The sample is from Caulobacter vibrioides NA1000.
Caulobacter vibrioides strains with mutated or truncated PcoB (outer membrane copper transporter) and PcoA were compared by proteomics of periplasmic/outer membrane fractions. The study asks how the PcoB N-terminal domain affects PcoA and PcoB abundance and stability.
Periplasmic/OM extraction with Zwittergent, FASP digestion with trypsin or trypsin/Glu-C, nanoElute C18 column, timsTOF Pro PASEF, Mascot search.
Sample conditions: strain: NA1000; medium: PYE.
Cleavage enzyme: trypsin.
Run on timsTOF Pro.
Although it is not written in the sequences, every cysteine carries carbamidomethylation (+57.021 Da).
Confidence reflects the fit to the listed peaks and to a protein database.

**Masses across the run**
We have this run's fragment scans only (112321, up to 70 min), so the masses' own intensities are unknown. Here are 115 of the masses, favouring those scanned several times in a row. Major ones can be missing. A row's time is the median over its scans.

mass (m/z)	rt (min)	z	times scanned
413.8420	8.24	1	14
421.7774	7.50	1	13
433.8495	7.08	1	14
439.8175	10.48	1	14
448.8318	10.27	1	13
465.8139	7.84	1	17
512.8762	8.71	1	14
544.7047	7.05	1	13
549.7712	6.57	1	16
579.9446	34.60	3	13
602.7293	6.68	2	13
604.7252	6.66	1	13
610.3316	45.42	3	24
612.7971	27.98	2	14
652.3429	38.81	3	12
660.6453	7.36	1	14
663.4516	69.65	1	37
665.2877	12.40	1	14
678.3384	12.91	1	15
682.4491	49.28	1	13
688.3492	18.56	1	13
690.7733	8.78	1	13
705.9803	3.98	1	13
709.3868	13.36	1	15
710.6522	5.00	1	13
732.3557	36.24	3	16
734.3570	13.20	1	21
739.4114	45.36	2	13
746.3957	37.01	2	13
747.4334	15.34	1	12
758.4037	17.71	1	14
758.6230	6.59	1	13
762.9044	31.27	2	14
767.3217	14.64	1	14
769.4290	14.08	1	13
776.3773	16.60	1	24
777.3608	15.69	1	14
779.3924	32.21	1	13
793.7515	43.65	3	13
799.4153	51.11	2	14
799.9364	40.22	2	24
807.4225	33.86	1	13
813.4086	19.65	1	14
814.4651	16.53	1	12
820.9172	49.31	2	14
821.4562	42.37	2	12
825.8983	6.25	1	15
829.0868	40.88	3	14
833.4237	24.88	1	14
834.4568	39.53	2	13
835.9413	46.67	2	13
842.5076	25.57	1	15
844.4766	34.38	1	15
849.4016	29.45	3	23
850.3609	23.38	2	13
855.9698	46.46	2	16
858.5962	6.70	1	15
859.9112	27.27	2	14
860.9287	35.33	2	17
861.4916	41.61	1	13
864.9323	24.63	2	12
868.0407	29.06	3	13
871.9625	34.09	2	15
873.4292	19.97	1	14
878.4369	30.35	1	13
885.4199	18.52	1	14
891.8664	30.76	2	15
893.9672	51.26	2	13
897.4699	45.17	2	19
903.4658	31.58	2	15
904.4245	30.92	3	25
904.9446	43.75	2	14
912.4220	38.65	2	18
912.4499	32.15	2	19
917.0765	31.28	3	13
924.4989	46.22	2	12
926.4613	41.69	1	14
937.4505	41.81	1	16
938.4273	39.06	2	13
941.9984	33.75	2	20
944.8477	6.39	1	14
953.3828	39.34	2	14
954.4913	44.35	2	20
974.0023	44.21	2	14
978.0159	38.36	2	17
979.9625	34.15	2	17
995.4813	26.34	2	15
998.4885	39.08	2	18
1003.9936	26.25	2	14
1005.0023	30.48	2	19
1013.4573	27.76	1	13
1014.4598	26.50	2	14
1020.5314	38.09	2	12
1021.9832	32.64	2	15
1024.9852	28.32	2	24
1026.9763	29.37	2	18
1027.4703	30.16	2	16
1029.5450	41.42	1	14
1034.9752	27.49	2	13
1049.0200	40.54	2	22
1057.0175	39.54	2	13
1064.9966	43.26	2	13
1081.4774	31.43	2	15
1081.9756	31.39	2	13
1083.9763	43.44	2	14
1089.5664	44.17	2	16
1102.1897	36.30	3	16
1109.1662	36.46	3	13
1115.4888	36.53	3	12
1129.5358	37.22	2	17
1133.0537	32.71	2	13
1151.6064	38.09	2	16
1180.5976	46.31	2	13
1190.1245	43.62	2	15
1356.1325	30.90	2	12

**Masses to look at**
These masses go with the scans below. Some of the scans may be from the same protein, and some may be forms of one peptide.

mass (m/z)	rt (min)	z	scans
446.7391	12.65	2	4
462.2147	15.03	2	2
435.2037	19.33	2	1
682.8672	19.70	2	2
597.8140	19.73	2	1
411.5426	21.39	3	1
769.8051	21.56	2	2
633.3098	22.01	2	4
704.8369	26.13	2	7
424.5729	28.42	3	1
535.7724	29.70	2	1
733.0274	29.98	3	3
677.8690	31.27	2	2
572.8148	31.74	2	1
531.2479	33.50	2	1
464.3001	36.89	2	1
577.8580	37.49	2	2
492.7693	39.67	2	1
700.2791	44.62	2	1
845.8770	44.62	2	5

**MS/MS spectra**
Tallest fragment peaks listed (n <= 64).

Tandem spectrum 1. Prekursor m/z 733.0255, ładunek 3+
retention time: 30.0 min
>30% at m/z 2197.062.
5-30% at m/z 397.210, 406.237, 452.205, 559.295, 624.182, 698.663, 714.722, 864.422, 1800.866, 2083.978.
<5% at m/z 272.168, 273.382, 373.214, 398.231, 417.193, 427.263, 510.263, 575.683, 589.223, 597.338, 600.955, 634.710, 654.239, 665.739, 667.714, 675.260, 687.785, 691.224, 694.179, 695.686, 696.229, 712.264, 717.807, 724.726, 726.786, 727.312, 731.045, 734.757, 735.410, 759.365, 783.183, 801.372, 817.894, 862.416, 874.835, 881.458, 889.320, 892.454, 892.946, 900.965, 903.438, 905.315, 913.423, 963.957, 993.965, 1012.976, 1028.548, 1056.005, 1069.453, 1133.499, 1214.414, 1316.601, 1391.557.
Assignments: 272.168 y2 +PR, 597.338 y5 +PVE, 881.458 y7 +FH, 559.295 y9++ +VH, 759.365 y13++, 1800.866 y16 +PAD, 993.965 y18++ +GE, 2083.978 y19 +P, 397.210 b4, 1316.601 b13, 864.422 y7-NH3, 2197.062 prec
Top candidate: LPGEPADGVEDVHFHPVEPR
Match probability: 90%

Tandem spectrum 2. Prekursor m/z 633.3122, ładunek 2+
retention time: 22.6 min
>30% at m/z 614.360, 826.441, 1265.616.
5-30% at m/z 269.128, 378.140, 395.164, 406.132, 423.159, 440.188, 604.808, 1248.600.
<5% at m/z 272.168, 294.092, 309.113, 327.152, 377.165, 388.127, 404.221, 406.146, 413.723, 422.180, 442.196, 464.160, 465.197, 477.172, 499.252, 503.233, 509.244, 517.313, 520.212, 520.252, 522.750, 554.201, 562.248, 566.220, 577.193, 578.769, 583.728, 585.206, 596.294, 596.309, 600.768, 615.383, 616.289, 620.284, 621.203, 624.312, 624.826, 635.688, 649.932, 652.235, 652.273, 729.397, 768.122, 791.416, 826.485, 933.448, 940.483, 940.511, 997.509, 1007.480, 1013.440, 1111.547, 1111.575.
Assignments: 404.221 y4, 517.313 y5 +L, 614.360 y6 +P, 729.397 y7 +D, 826.441 y8 +P, 413.723 y8++, 940.483 y9 +N, 997.509 y10 +G, 499.252 y10++, 1111.547 y11 +N, 604.808 y12++ +P, 269.128 b3 +GPN, 440.188 b5 +GN, 652.273 b7 +PD, 933.448 b10 +PLA, 596.294 y12-NH3++, 422.180 b5-H2O, 423.159 b5-NH3, 520.212 b6-NH3, 624.312 prec-H2O++, 1265.616 prec
Top candidate: GPNGNPDPLASAR
Match probability: 99%

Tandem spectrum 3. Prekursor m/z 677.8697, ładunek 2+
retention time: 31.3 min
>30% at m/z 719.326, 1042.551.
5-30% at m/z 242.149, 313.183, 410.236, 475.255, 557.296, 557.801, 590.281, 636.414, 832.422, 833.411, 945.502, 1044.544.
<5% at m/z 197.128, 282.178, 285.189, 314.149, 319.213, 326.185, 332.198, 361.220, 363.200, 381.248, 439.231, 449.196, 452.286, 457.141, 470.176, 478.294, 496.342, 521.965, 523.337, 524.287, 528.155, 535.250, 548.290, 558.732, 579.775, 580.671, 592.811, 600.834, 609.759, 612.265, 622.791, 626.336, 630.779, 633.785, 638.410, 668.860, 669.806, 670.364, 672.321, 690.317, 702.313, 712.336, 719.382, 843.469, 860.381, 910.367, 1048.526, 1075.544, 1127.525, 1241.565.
Assignments: 361.220 y3 +SVR, 475.255 y4 +N, 590.281 y5 +D, 719.326 y6 +E, 832.422 y7 +I, 945.502 y8 +L, 1042.551 y9 +P, 557.296 y10++ +A, 592.811 y11++ +A, 242.149 b3 +LGA, 313.183 b4 +A, 410.236 b5 +P, 636.414 b7 +LI, 702.313 y6-NH3, 548.290 y10-H2O++, 285.189 a4, 668.860 prec-H2O++, 282.178 int APL, 557.801 y10++ 13C
Top candidate: LGAAPLIEDNSVR
Match probability: 99%

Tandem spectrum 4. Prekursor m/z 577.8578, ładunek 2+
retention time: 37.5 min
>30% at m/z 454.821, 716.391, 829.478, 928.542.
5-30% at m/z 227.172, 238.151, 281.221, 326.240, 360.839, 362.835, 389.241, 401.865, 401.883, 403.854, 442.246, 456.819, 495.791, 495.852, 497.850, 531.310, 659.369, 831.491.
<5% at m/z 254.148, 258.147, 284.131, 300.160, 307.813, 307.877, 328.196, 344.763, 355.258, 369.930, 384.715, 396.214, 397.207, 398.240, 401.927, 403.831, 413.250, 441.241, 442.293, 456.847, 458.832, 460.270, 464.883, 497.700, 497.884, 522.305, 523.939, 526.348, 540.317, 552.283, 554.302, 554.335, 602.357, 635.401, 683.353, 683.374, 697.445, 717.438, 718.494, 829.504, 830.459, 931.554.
Assignments: 389.241 y3 +IEK, 460.270 y4 +A, 531.310 y5 +A, 602.357 y6 +A, 659.369 y7 +G, 716.391 y8 +G, 829.478 y9 +L, 928.542 y10 +V, 227.172 b2 +LI, 326.240 b3 +V, 258.147 y2-H2O
Top candidate: LIVLGGAAAIEK
Match probability: 99%

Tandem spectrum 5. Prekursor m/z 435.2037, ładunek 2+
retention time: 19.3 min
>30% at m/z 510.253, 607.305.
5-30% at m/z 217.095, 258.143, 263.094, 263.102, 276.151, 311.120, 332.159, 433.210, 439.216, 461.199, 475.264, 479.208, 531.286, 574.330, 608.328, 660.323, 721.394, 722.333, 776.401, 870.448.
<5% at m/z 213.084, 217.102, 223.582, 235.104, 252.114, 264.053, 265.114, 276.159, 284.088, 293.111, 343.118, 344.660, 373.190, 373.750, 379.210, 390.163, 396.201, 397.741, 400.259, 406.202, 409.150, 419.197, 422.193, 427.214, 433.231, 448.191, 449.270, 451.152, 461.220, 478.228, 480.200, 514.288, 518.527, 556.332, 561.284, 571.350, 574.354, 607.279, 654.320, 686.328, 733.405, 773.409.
Assignments: 439.216 y3 +YEK, 510.253 y4 +A, 607.305 y5 +P, 722.333 y6 +D, 263.102 b2 +FD, 258.143 y2-H2O, 422.193 y3-NH3, 235.104 a2, 332.159 a3, 213.084 int DP, 293.111 int YE, 461.199 int PAYE
Top candidate: FDPAYEK
Match probability: 99%

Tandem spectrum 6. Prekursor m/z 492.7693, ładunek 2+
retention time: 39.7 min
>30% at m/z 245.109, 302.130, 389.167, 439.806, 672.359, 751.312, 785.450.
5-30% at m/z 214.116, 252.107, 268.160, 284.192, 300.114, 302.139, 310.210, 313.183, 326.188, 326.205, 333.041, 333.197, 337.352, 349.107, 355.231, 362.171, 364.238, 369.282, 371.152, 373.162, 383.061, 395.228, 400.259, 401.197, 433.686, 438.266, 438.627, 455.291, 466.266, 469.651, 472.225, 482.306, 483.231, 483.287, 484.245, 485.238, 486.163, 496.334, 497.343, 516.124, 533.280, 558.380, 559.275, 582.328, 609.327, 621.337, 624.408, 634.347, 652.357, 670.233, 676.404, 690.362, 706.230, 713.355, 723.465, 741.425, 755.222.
Assignments: 245.109 y2 +PE, 302.139 y3 +G, 389.167 y4 +S, 559.275 y6 +GL, 672.359 y7 +L, 785.450 y8 +L, 313.183 b3 +AQL, 483.287 b5 +LG, 371.152 y4-H2O, 484.245 y5-H2O, 466.266 b5-NH3
Top candidate: AQLLGLSGPE
Match probability: 99%

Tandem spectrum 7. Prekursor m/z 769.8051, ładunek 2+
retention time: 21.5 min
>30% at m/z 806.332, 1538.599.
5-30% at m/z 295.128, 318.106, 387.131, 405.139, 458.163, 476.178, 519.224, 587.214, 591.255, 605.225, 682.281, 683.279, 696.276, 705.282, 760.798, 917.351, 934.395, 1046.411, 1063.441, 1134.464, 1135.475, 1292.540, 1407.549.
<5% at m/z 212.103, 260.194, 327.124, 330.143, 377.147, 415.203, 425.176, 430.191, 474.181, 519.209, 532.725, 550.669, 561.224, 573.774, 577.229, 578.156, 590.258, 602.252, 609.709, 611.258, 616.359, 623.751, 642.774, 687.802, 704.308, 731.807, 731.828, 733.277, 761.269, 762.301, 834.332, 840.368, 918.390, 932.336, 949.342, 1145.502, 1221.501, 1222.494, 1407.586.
Assignments: 295.128 y2 +FE, 519.224 y4 +HS, 590.258 y5 +A, 705.282 y6 +D, 806.332 y7 +T, 934.395 y8 +Q, 1063.441 y9 +E, 1134.464 y10 +A, 1221.501 y11 +S, 611.258 y11++, 1292.540 y12 +A, 1407.549 y13 +D, 318.106 b3 +MDA, 405.139 b4 +S, 476.178 b5 +A, 605.225 b6 +E, 733.277 b7 +Q, 834.332 b8 +T, 949.342 b9 +D, 696.276 b13++, 917.351 y8-NH3, 1046.411 y9-NH3, 602.252 y11-H2O++, 387.131 b4-H2O, 458.163 b5-H2O, 587.214 b6-H2O, 932.336 b9-NH3, 377.147 a4, 577.229 a6, 760.798 prec-H2O++, 1538.599 prec, 425.176 int TDAH, 430.191 int AEQT, 474.181 int EQTD, 1135.475 y10 13C, 1222.494 y11 13C
Top candidate: MDASAEQTDAHSFE
Match probability: 99%

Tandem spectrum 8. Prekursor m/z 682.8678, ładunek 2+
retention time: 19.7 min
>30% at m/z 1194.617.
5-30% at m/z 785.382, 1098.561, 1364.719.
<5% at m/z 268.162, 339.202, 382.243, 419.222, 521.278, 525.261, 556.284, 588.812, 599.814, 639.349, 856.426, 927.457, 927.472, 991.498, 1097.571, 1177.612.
Assignments: 419.222 y5, 556.284 y6 +H, 785.382 y8 +TQ, 856.426 y9 +A, 927.472 y10 +A, 1097.571 y12 +GL, 1194.617 y13 +P, 268.162 b3 +AVP, 1177.612 y13-NH3, 588.812 y13-H2O++, 1364.719 prec, 339.202 int PGLA
Top candidate: AVPGLAATQHSGAGK
Match probability: 99%

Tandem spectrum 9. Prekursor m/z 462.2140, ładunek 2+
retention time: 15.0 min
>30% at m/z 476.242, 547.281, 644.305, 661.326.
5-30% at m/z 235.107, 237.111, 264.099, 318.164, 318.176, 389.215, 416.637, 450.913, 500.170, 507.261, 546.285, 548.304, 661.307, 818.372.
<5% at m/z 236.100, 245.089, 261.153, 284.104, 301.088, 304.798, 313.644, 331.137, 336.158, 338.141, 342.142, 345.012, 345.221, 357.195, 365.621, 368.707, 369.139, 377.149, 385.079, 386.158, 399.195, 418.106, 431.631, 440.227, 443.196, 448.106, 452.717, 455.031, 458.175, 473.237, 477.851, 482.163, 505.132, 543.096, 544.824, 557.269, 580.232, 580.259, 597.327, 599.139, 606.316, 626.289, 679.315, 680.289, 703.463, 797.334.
Assignments: 261.153 y3 +GGK, 318.176 y4 +G, 389.215 y5 +A, 476.242 y6 +S, 547.281 y7 +A, 661.326 y8 +N, 377.149 b3 +DFN, 644.305 y8-NH3, 245.089 b2-H2O, 235.107 a2
Top candidate: DFNASAGGGK
Match probability: 99%

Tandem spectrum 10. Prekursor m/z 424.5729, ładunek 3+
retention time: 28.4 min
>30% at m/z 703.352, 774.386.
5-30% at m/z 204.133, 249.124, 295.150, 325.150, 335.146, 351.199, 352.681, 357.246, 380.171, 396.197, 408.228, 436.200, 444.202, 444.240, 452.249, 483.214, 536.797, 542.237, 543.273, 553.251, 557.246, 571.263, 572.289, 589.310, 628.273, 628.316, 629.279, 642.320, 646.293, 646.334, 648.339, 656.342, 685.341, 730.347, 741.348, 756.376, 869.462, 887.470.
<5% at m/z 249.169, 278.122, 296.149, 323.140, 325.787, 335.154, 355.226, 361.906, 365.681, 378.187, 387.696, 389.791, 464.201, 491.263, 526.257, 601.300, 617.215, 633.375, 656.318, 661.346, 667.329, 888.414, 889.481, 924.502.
Assignments: 204.133 y2 +GK, 351.199 y3 +F, 452.249 y4 +T, 589.310 y5 +H, 646.334 y6 +G, 703.352 y7 +G, 774.386 y8 +A, 387.696 y8++, 887.470 y9 +I, 444.240 y9++, 572.289 y5-NH3, 628.316 y6-H2O, 685.341 y7-H2O, 756.376 y8-H2O, 869.462 y9-H2O, 249.124 int TF
Top candidate: TVALIAGGHTFGK
Match probability: 99%

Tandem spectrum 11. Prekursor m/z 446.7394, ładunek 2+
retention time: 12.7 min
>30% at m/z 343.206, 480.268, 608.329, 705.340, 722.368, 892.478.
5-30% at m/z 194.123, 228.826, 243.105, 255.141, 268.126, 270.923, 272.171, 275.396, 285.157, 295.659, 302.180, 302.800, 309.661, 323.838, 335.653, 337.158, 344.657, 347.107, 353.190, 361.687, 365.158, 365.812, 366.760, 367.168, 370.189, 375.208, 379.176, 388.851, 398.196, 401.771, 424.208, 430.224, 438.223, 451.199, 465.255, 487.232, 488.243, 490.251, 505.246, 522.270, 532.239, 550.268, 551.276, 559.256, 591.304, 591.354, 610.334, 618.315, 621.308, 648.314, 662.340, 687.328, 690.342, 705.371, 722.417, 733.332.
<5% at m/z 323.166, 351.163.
Assignments: 272.171 y2 +PR, 343.206 y3 +A, 480.268 y4 +H, 608.329 y5 +Q, 722.368 y6 +N, 361.687 y6++, 285.157 b3 +GLN, 550.268 b5 +QH, 621.308 b6 +A, 255.141 y2-NH3, 591.304 y5-NH3, 705.340 y6-NH3, 268.126 b3-NH3, 438.223 prec-NH3++, 892.478 prec
Top candidate: GLNQHAPR
Match probability: 99%

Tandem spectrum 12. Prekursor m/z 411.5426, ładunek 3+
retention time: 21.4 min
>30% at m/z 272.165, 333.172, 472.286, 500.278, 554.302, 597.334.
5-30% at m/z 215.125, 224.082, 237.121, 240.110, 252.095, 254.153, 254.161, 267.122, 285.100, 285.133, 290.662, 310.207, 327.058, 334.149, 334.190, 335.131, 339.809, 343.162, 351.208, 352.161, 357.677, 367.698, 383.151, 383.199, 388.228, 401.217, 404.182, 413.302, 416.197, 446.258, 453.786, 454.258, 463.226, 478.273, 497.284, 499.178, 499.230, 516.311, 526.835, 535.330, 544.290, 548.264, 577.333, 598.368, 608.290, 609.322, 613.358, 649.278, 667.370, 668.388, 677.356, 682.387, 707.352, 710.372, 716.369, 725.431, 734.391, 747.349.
Assignments: 401.217 y3 +EPR, 500.278 y4 +V, 597.334 y5 +P, 734.391 y6 +H, 367.698 y6++, 352.161 b3 +DVH, 499.230 b4 +F, 254.161 y2-H2O, 383.199 y3-H2O, 290.662 y5-NH3++, 334.149 b3-H2O, 463.226 int HPVE
Top candidate: DVHFHPVEPR
Match probability: 99%

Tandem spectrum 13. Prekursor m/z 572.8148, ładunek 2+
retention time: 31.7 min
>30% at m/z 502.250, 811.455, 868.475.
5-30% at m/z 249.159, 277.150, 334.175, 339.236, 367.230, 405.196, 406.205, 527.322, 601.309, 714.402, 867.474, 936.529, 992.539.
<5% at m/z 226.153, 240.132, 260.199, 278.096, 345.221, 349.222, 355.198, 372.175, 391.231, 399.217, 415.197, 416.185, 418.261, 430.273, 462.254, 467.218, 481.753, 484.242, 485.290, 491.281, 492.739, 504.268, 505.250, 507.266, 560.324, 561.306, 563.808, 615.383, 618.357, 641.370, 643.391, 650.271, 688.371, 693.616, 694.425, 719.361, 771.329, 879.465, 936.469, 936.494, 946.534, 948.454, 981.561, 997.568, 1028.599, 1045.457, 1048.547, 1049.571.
Assignments: 405.196 y3 +KEE, 502.250 y4 +P, 601.309 y5 +V, 714.402 y6 +L, 811.455 y7 +P, 868.475 y8 +G, 981.561 y9 +L, 491.281 y9++, 277.150 b2 +YL, 334.175 b3 +G, 997.568 b9, 484.242 y4-H2O, 249.159 a2, 563.808 prec-H2O++, 226.153 int PK, 355.198 int PKE, 367.230 int GPLV
Top candidate: YLGPLVPKEE
Match probability: 99%

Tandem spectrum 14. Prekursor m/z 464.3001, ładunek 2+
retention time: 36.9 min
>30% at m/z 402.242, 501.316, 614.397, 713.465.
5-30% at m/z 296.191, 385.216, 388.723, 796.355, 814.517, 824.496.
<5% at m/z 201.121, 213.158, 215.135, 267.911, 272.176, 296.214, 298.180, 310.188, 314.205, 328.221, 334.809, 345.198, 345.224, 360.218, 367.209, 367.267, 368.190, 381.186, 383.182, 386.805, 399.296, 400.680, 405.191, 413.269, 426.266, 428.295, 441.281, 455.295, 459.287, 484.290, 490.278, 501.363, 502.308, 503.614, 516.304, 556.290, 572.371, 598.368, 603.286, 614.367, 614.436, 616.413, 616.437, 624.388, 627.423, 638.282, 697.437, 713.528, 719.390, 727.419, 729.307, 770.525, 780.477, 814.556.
Assignments: 345.224 y3 +GLR, 402.242 y4 +G, 501.316 y5 +V, 614.397 y6 +L, 713.465 y7 +V, 814.517 y8 +T, 314.205 b3 +LTV, 385.216 y4-NH3, 484.290 y5-NH3, 296.191 b3-H2O, 455.295 prec-H2O++, 201.121 int TV, 213.158 int VL
Top candidate: LTVLVGGLR
Match probability: 99%

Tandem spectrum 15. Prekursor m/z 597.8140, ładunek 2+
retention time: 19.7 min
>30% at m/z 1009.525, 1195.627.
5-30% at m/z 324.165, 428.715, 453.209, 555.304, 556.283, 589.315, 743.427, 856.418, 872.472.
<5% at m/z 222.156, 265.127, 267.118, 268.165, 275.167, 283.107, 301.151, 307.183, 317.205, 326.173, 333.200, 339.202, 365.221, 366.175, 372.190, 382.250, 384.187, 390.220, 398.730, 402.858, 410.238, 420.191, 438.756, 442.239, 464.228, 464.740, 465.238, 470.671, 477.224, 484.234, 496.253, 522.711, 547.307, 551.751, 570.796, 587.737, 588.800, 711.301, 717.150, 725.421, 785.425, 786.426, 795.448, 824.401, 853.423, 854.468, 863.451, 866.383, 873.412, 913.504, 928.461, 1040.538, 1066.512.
Assignments: 275.167 y3 +AGK, 556.283 y6 +HSG, 856.418 y9 +ATQ, 428.715 y9++, 464.228 y10++ +A, 1040.538 y11 +L, 268.165 b3 +PGL, 339.202 b4 +A, 410.238 b5 +A, 863.451 b9, 496.253 b11++ +GA, 384.187 y8-H2O++, 588.800 prec-H2O++
Top candidate: PGLAATQHSGAGK
Match probability: 80%

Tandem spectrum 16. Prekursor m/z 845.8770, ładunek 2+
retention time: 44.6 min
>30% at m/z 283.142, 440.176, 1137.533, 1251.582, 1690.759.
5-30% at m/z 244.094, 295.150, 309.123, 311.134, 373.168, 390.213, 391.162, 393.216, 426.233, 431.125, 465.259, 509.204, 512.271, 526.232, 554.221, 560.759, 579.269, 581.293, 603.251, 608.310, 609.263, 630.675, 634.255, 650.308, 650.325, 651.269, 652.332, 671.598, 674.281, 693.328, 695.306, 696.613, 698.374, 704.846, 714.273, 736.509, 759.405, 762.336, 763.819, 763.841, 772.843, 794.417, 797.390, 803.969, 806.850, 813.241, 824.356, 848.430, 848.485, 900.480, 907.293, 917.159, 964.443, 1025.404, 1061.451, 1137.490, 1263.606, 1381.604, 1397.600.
Assignments: 393.216 y3 +FAR, 650.325 y6 +ADA, 797.390 y7 +F, 1137.533 y10 +PDQ, 1251.582 y11 +N, 311.134 b2 +FY, 440.176 b3 +E, 554.221 b4 +N, 651.269 b5 +P, 560.759 y10-NH3++, 763.841 y13-NH3++, 634.255 b5-NH3, 283.142 a2, 391.162 int DQF
Top candidate: FYENPDQFADAFAR
Match probability: 90%

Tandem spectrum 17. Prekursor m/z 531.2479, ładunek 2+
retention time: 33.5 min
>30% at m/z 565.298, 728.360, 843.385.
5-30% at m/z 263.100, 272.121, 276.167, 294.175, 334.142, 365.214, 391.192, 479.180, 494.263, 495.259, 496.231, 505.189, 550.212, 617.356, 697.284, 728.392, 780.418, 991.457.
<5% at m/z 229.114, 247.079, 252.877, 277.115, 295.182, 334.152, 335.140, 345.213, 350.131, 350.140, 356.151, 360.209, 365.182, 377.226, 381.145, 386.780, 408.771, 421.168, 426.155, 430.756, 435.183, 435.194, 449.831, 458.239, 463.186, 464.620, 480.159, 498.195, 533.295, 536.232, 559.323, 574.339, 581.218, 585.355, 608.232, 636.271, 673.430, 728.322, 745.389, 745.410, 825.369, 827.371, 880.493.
Assignments: 365.214 y3 +AFK, 494.263 y4 +E, 565.298 y5 +A, 728.360 y6 +Y, 843.385 y7 +D, 334.142 b3 +AFD, 697.284 b6 +YAE, 825.369 y7-H2O, 263.100 int FD, 479.180 int DYAE
Top candidate: AFDYAEAFK
Match probability: 99%

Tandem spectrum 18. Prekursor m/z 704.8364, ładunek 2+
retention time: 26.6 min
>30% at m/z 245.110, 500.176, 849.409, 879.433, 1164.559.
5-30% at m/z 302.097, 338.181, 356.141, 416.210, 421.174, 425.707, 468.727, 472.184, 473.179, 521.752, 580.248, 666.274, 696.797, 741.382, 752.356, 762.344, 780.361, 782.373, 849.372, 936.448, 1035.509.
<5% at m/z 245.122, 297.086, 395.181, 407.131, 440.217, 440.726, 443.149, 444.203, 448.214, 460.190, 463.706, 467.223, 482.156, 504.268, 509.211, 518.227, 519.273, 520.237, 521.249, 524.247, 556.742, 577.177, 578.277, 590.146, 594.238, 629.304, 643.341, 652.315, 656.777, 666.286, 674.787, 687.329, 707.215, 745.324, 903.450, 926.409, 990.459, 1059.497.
Assignments: 245.110 y2 +PE, 629.304 y6, 509.211 b6, 580.248 b7 +A, 780.361 b9 +SL, 879.433 b10 +V, 440.217 b10++, 936.448 b11 +G, 468.727 b11++, 1035.509 b12 +V, 1164.559 b13 +E, 356.141 y3-H2O, 762.344 b9-H2O
Top candidate: AHGAGDASLVGVEPE
Match probability: 99%

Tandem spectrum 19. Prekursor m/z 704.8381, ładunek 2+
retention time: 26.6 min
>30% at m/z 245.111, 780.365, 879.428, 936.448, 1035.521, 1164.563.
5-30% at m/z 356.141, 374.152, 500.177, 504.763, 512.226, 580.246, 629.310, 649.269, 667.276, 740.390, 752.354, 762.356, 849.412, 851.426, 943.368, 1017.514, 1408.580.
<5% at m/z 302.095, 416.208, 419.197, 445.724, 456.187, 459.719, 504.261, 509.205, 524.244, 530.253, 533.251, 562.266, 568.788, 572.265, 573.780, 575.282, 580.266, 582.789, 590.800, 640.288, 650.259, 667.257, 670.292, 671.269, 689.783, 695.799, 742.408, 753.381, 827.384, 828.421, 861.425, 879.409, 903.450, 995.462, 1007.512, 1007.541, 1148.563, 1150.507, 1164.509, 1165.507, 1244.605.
The same precursor as scan 18 and at about the same time. Recurring here: scan 18's b7, b9, b10, b11, b12, b13, y2 and y6.
Assignments: 245.111 y2 +PE, 374.152 y3 +E, 530.253 y5 +GV, 629.310 y6 +V, 742.408 y7 +L, 509.205 b6, 580.246 b7 +A, 667.276 b8 +S, 780.365 b9 +L, 879.428 b10 +V, 936.448 b11 +G, 1035.521 b12 +V, 1164.563 b13 +E, 582.789 b13++, 356.141 y3-H2O, 512.226 y5-H2O, 649.269 b8-H2O, 762.356 b9-H2O, 861.425 b10-H2O, 459.719 b11-H2O++, 1017.514 b12-H2O, 573.780 b13-H2O++
Top candidate: AHGAGDASLVGVEPE
Match probability: 99%

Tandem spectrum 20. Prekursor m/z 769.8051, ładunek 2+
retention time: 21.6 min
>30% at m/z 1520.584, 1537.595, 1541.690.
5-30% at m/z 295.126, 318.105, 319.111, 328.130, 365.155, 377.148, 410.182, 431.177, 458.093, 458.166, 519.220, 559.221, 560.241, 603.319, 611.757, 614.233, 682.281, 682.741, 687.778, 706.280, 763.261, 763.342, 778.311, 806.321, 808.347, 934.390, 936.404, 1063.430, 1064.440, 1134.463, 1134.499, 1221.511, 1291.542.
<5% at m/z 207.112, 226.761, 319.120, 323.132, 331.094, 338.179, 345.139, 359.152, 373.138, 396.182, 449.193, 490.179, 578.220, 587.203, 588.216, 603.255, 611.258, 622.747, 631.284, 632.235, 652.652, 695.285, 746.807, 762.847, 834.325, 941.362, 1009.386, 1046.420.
Same precursor as scan 7 and at about the same time. Recurring here: that scan's y2, y4, y7, y8, y9, y10, y11 and y11++.
Assignments: 295.126 y2 +FE, 519.220 y4 +HS, 806.321 y7 +TDA, 934.390 y8 +Q, 1063.430 y9 +E, 1134.463 y10 +A, 1221.511 y11 +S, 611.258 y11++, 834.325 b8, 622.747 b12++, 1046.420 y9-NH3, 559.221 y10-NH3++, 695.285 y13-H2O++, 458.166 b5-H2O, 587.203 b6-H2O, 614.233 b12-NH3++, 687.778 b13-NH3++, 345.139 int QTD, 1064.440 y9 13C
Top candidate: MDASAEQTDAHSFE
Match probability: 99%

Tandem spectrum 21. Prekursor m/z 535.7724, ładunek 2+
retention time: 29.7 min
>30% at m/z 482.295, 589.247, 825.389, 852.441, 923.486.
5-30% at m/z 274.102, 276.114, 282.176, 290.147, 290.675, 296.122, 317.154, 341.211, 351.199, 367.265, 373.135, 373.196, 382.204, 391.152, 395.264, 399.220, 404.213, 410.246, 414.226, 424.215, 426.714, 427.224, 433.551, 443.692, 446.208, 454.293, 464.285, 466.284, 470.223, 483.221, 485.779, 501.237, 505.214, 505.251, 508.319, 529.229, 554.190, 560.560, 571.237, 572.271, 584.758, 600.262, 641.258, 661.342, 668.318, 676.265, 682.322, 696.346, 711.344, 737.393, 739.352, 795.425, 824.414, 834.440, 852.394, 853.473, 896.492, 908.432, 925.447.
Assignments: 276.114 y3 +GAE, 391.152 y4 +D, 589.247 y6 +PT, 676.265 y7 +S, 282.176 b3 +APL, 395.264 b4 +L, 482.295 b5 +S, 795.425 b8 +PTD, 852.441 b9 +G, 923.486 b10 +A, 373.135 y4-H2O, 571.237 y6-H2O, 464.285 b5-H2O, 834.440 b9-H2O, 274.102 int TDG, 399.220 int LSPT
Top candidate: APLLSPTDGAE
Match probability: 98%

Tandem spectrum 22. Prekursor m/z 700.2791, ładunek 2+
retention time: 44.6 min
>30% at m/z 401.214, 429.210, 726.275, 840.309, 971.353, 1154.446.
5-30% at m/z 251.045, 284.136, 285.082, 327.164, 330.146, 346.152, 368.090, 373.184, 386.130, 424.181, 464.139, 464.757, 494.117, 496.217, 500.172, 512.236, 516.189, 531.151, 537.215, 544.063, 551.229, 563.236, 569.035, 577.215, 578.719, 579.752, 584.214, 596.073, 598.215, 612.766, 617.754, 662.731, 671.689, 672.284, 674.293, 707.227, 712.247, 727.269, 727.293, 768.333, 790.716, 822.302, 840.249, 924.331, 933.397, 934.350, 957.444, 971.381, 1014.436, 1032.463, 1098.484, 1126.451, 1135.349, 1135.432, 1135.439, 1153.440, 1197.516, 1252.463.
Assignments: nothing assigned
Top candidate: unidentified

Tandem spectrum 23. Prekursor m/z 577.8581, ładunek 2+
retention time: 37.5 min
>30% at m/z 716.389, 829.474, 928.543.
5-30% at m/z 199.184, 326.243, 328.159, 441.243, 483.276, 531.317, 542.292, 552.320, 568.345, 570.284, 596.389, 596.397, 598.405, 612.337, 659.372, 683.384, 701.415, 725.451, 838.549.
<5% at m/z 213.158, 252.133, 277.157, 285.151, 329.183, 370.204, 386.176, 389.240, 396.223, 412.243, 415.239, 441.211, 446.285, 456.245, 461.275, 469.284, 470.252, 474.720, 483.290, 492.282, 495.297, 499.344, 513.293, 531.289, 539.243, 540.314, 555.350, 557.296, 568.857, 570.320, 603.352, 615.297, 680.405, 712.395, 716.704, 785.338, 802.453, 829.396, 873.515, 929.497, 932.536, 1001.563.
Same precursor as scan 4 and at about the same time. Recurring here: that scan's b3, y3, y5, y7, y8, y9 and y10.
Assignments: 389.240 y3 +IEK, 531.317 y5 +AA, 659.372 y7 +GA, 716.389 y8 +G, 829.474 y9 +L, 415.239 y9++, 928.543 y10 +V, 326.243 b3 +LIV, 513.293 y5-H2O, 199.184 a2, 568.857 prec-H2O++, 213.158 int IV
Top candidate: LIVLGGAAAIEK
Match probability: 99%

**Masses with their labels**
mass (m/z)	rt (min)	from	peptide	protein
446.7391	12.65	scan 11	GLNQHAPR	katG
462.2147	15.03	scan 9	DFNASAGGGK	katG
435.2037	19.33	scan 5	FDPAYEK	katG
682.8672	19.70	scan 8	AVPGLAATQHSGAGK	TonB-dependent receptor (A0A0H3C6R8)
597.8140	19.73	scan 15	PGLAATQHSGAGK (uncertain)	TonB-dependent receptor (A0A0H3C6R8), if the peptide is right
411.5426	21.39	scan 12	DVHFHPVEPR	TonB-dependent receptor (A0A0H3C6R8)
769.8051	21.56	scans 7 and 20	MDASAEQTDAHSFE	katG
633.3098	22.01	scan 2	GPNGNPDPLASAR	katG
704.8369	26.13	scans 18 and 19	AHGAGDASLVGVEPE	katG
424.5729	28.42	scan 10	TVALIAGGHTFGK	katG
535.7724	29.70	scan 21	APLLSPTDGAE	TonB-dependent receptor (A0A0H3C6R8)
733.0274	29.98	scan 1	LPGEPADGVEDVHFHPVEPR	TonB-dependent receptor (A0A0H3C6R8)
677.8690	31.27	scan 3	LGAAPLIEDNSVR	TonB-dependent receptor (A0A0H3C6R8)
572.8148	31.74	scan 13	YLGPLVPKEE	katG
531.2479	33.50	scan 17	AFDYAEAFK	katG
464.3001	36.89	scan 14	LTVLVGGLR	katG
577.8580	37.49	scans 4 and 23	LIVLGGAAAIEK	katG
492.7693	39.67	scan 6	AQLLGLSGPE	katG
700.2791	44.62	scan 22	unknown	-
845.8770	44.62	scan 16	FYENPDQFADAFAR	katG

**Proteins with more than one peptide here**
- Scans 1, 3, 8, 12 and 21: 5 peptides of TonB-dependent receptor (CCNA_01203, A0A0H3C6R8). These scans cover residues 67-81, 461-471, 576-588 and 631-650 of its 660 residues. Scan 15 may belong here too.
- Scans 2, 4, 5, 6, 7, 9, 10, 11, 13, 14, 16, 17, 18, 19, 20 and 23: 13 peptides of Catalase-peroxidase (katG, O31066). These scans cover residues 35-42, 49-57, 222-234, 250-277, 373-379, 384-397, 413-422, 513-522, 529-540, 558-571 and 601-619 of its 727 residues.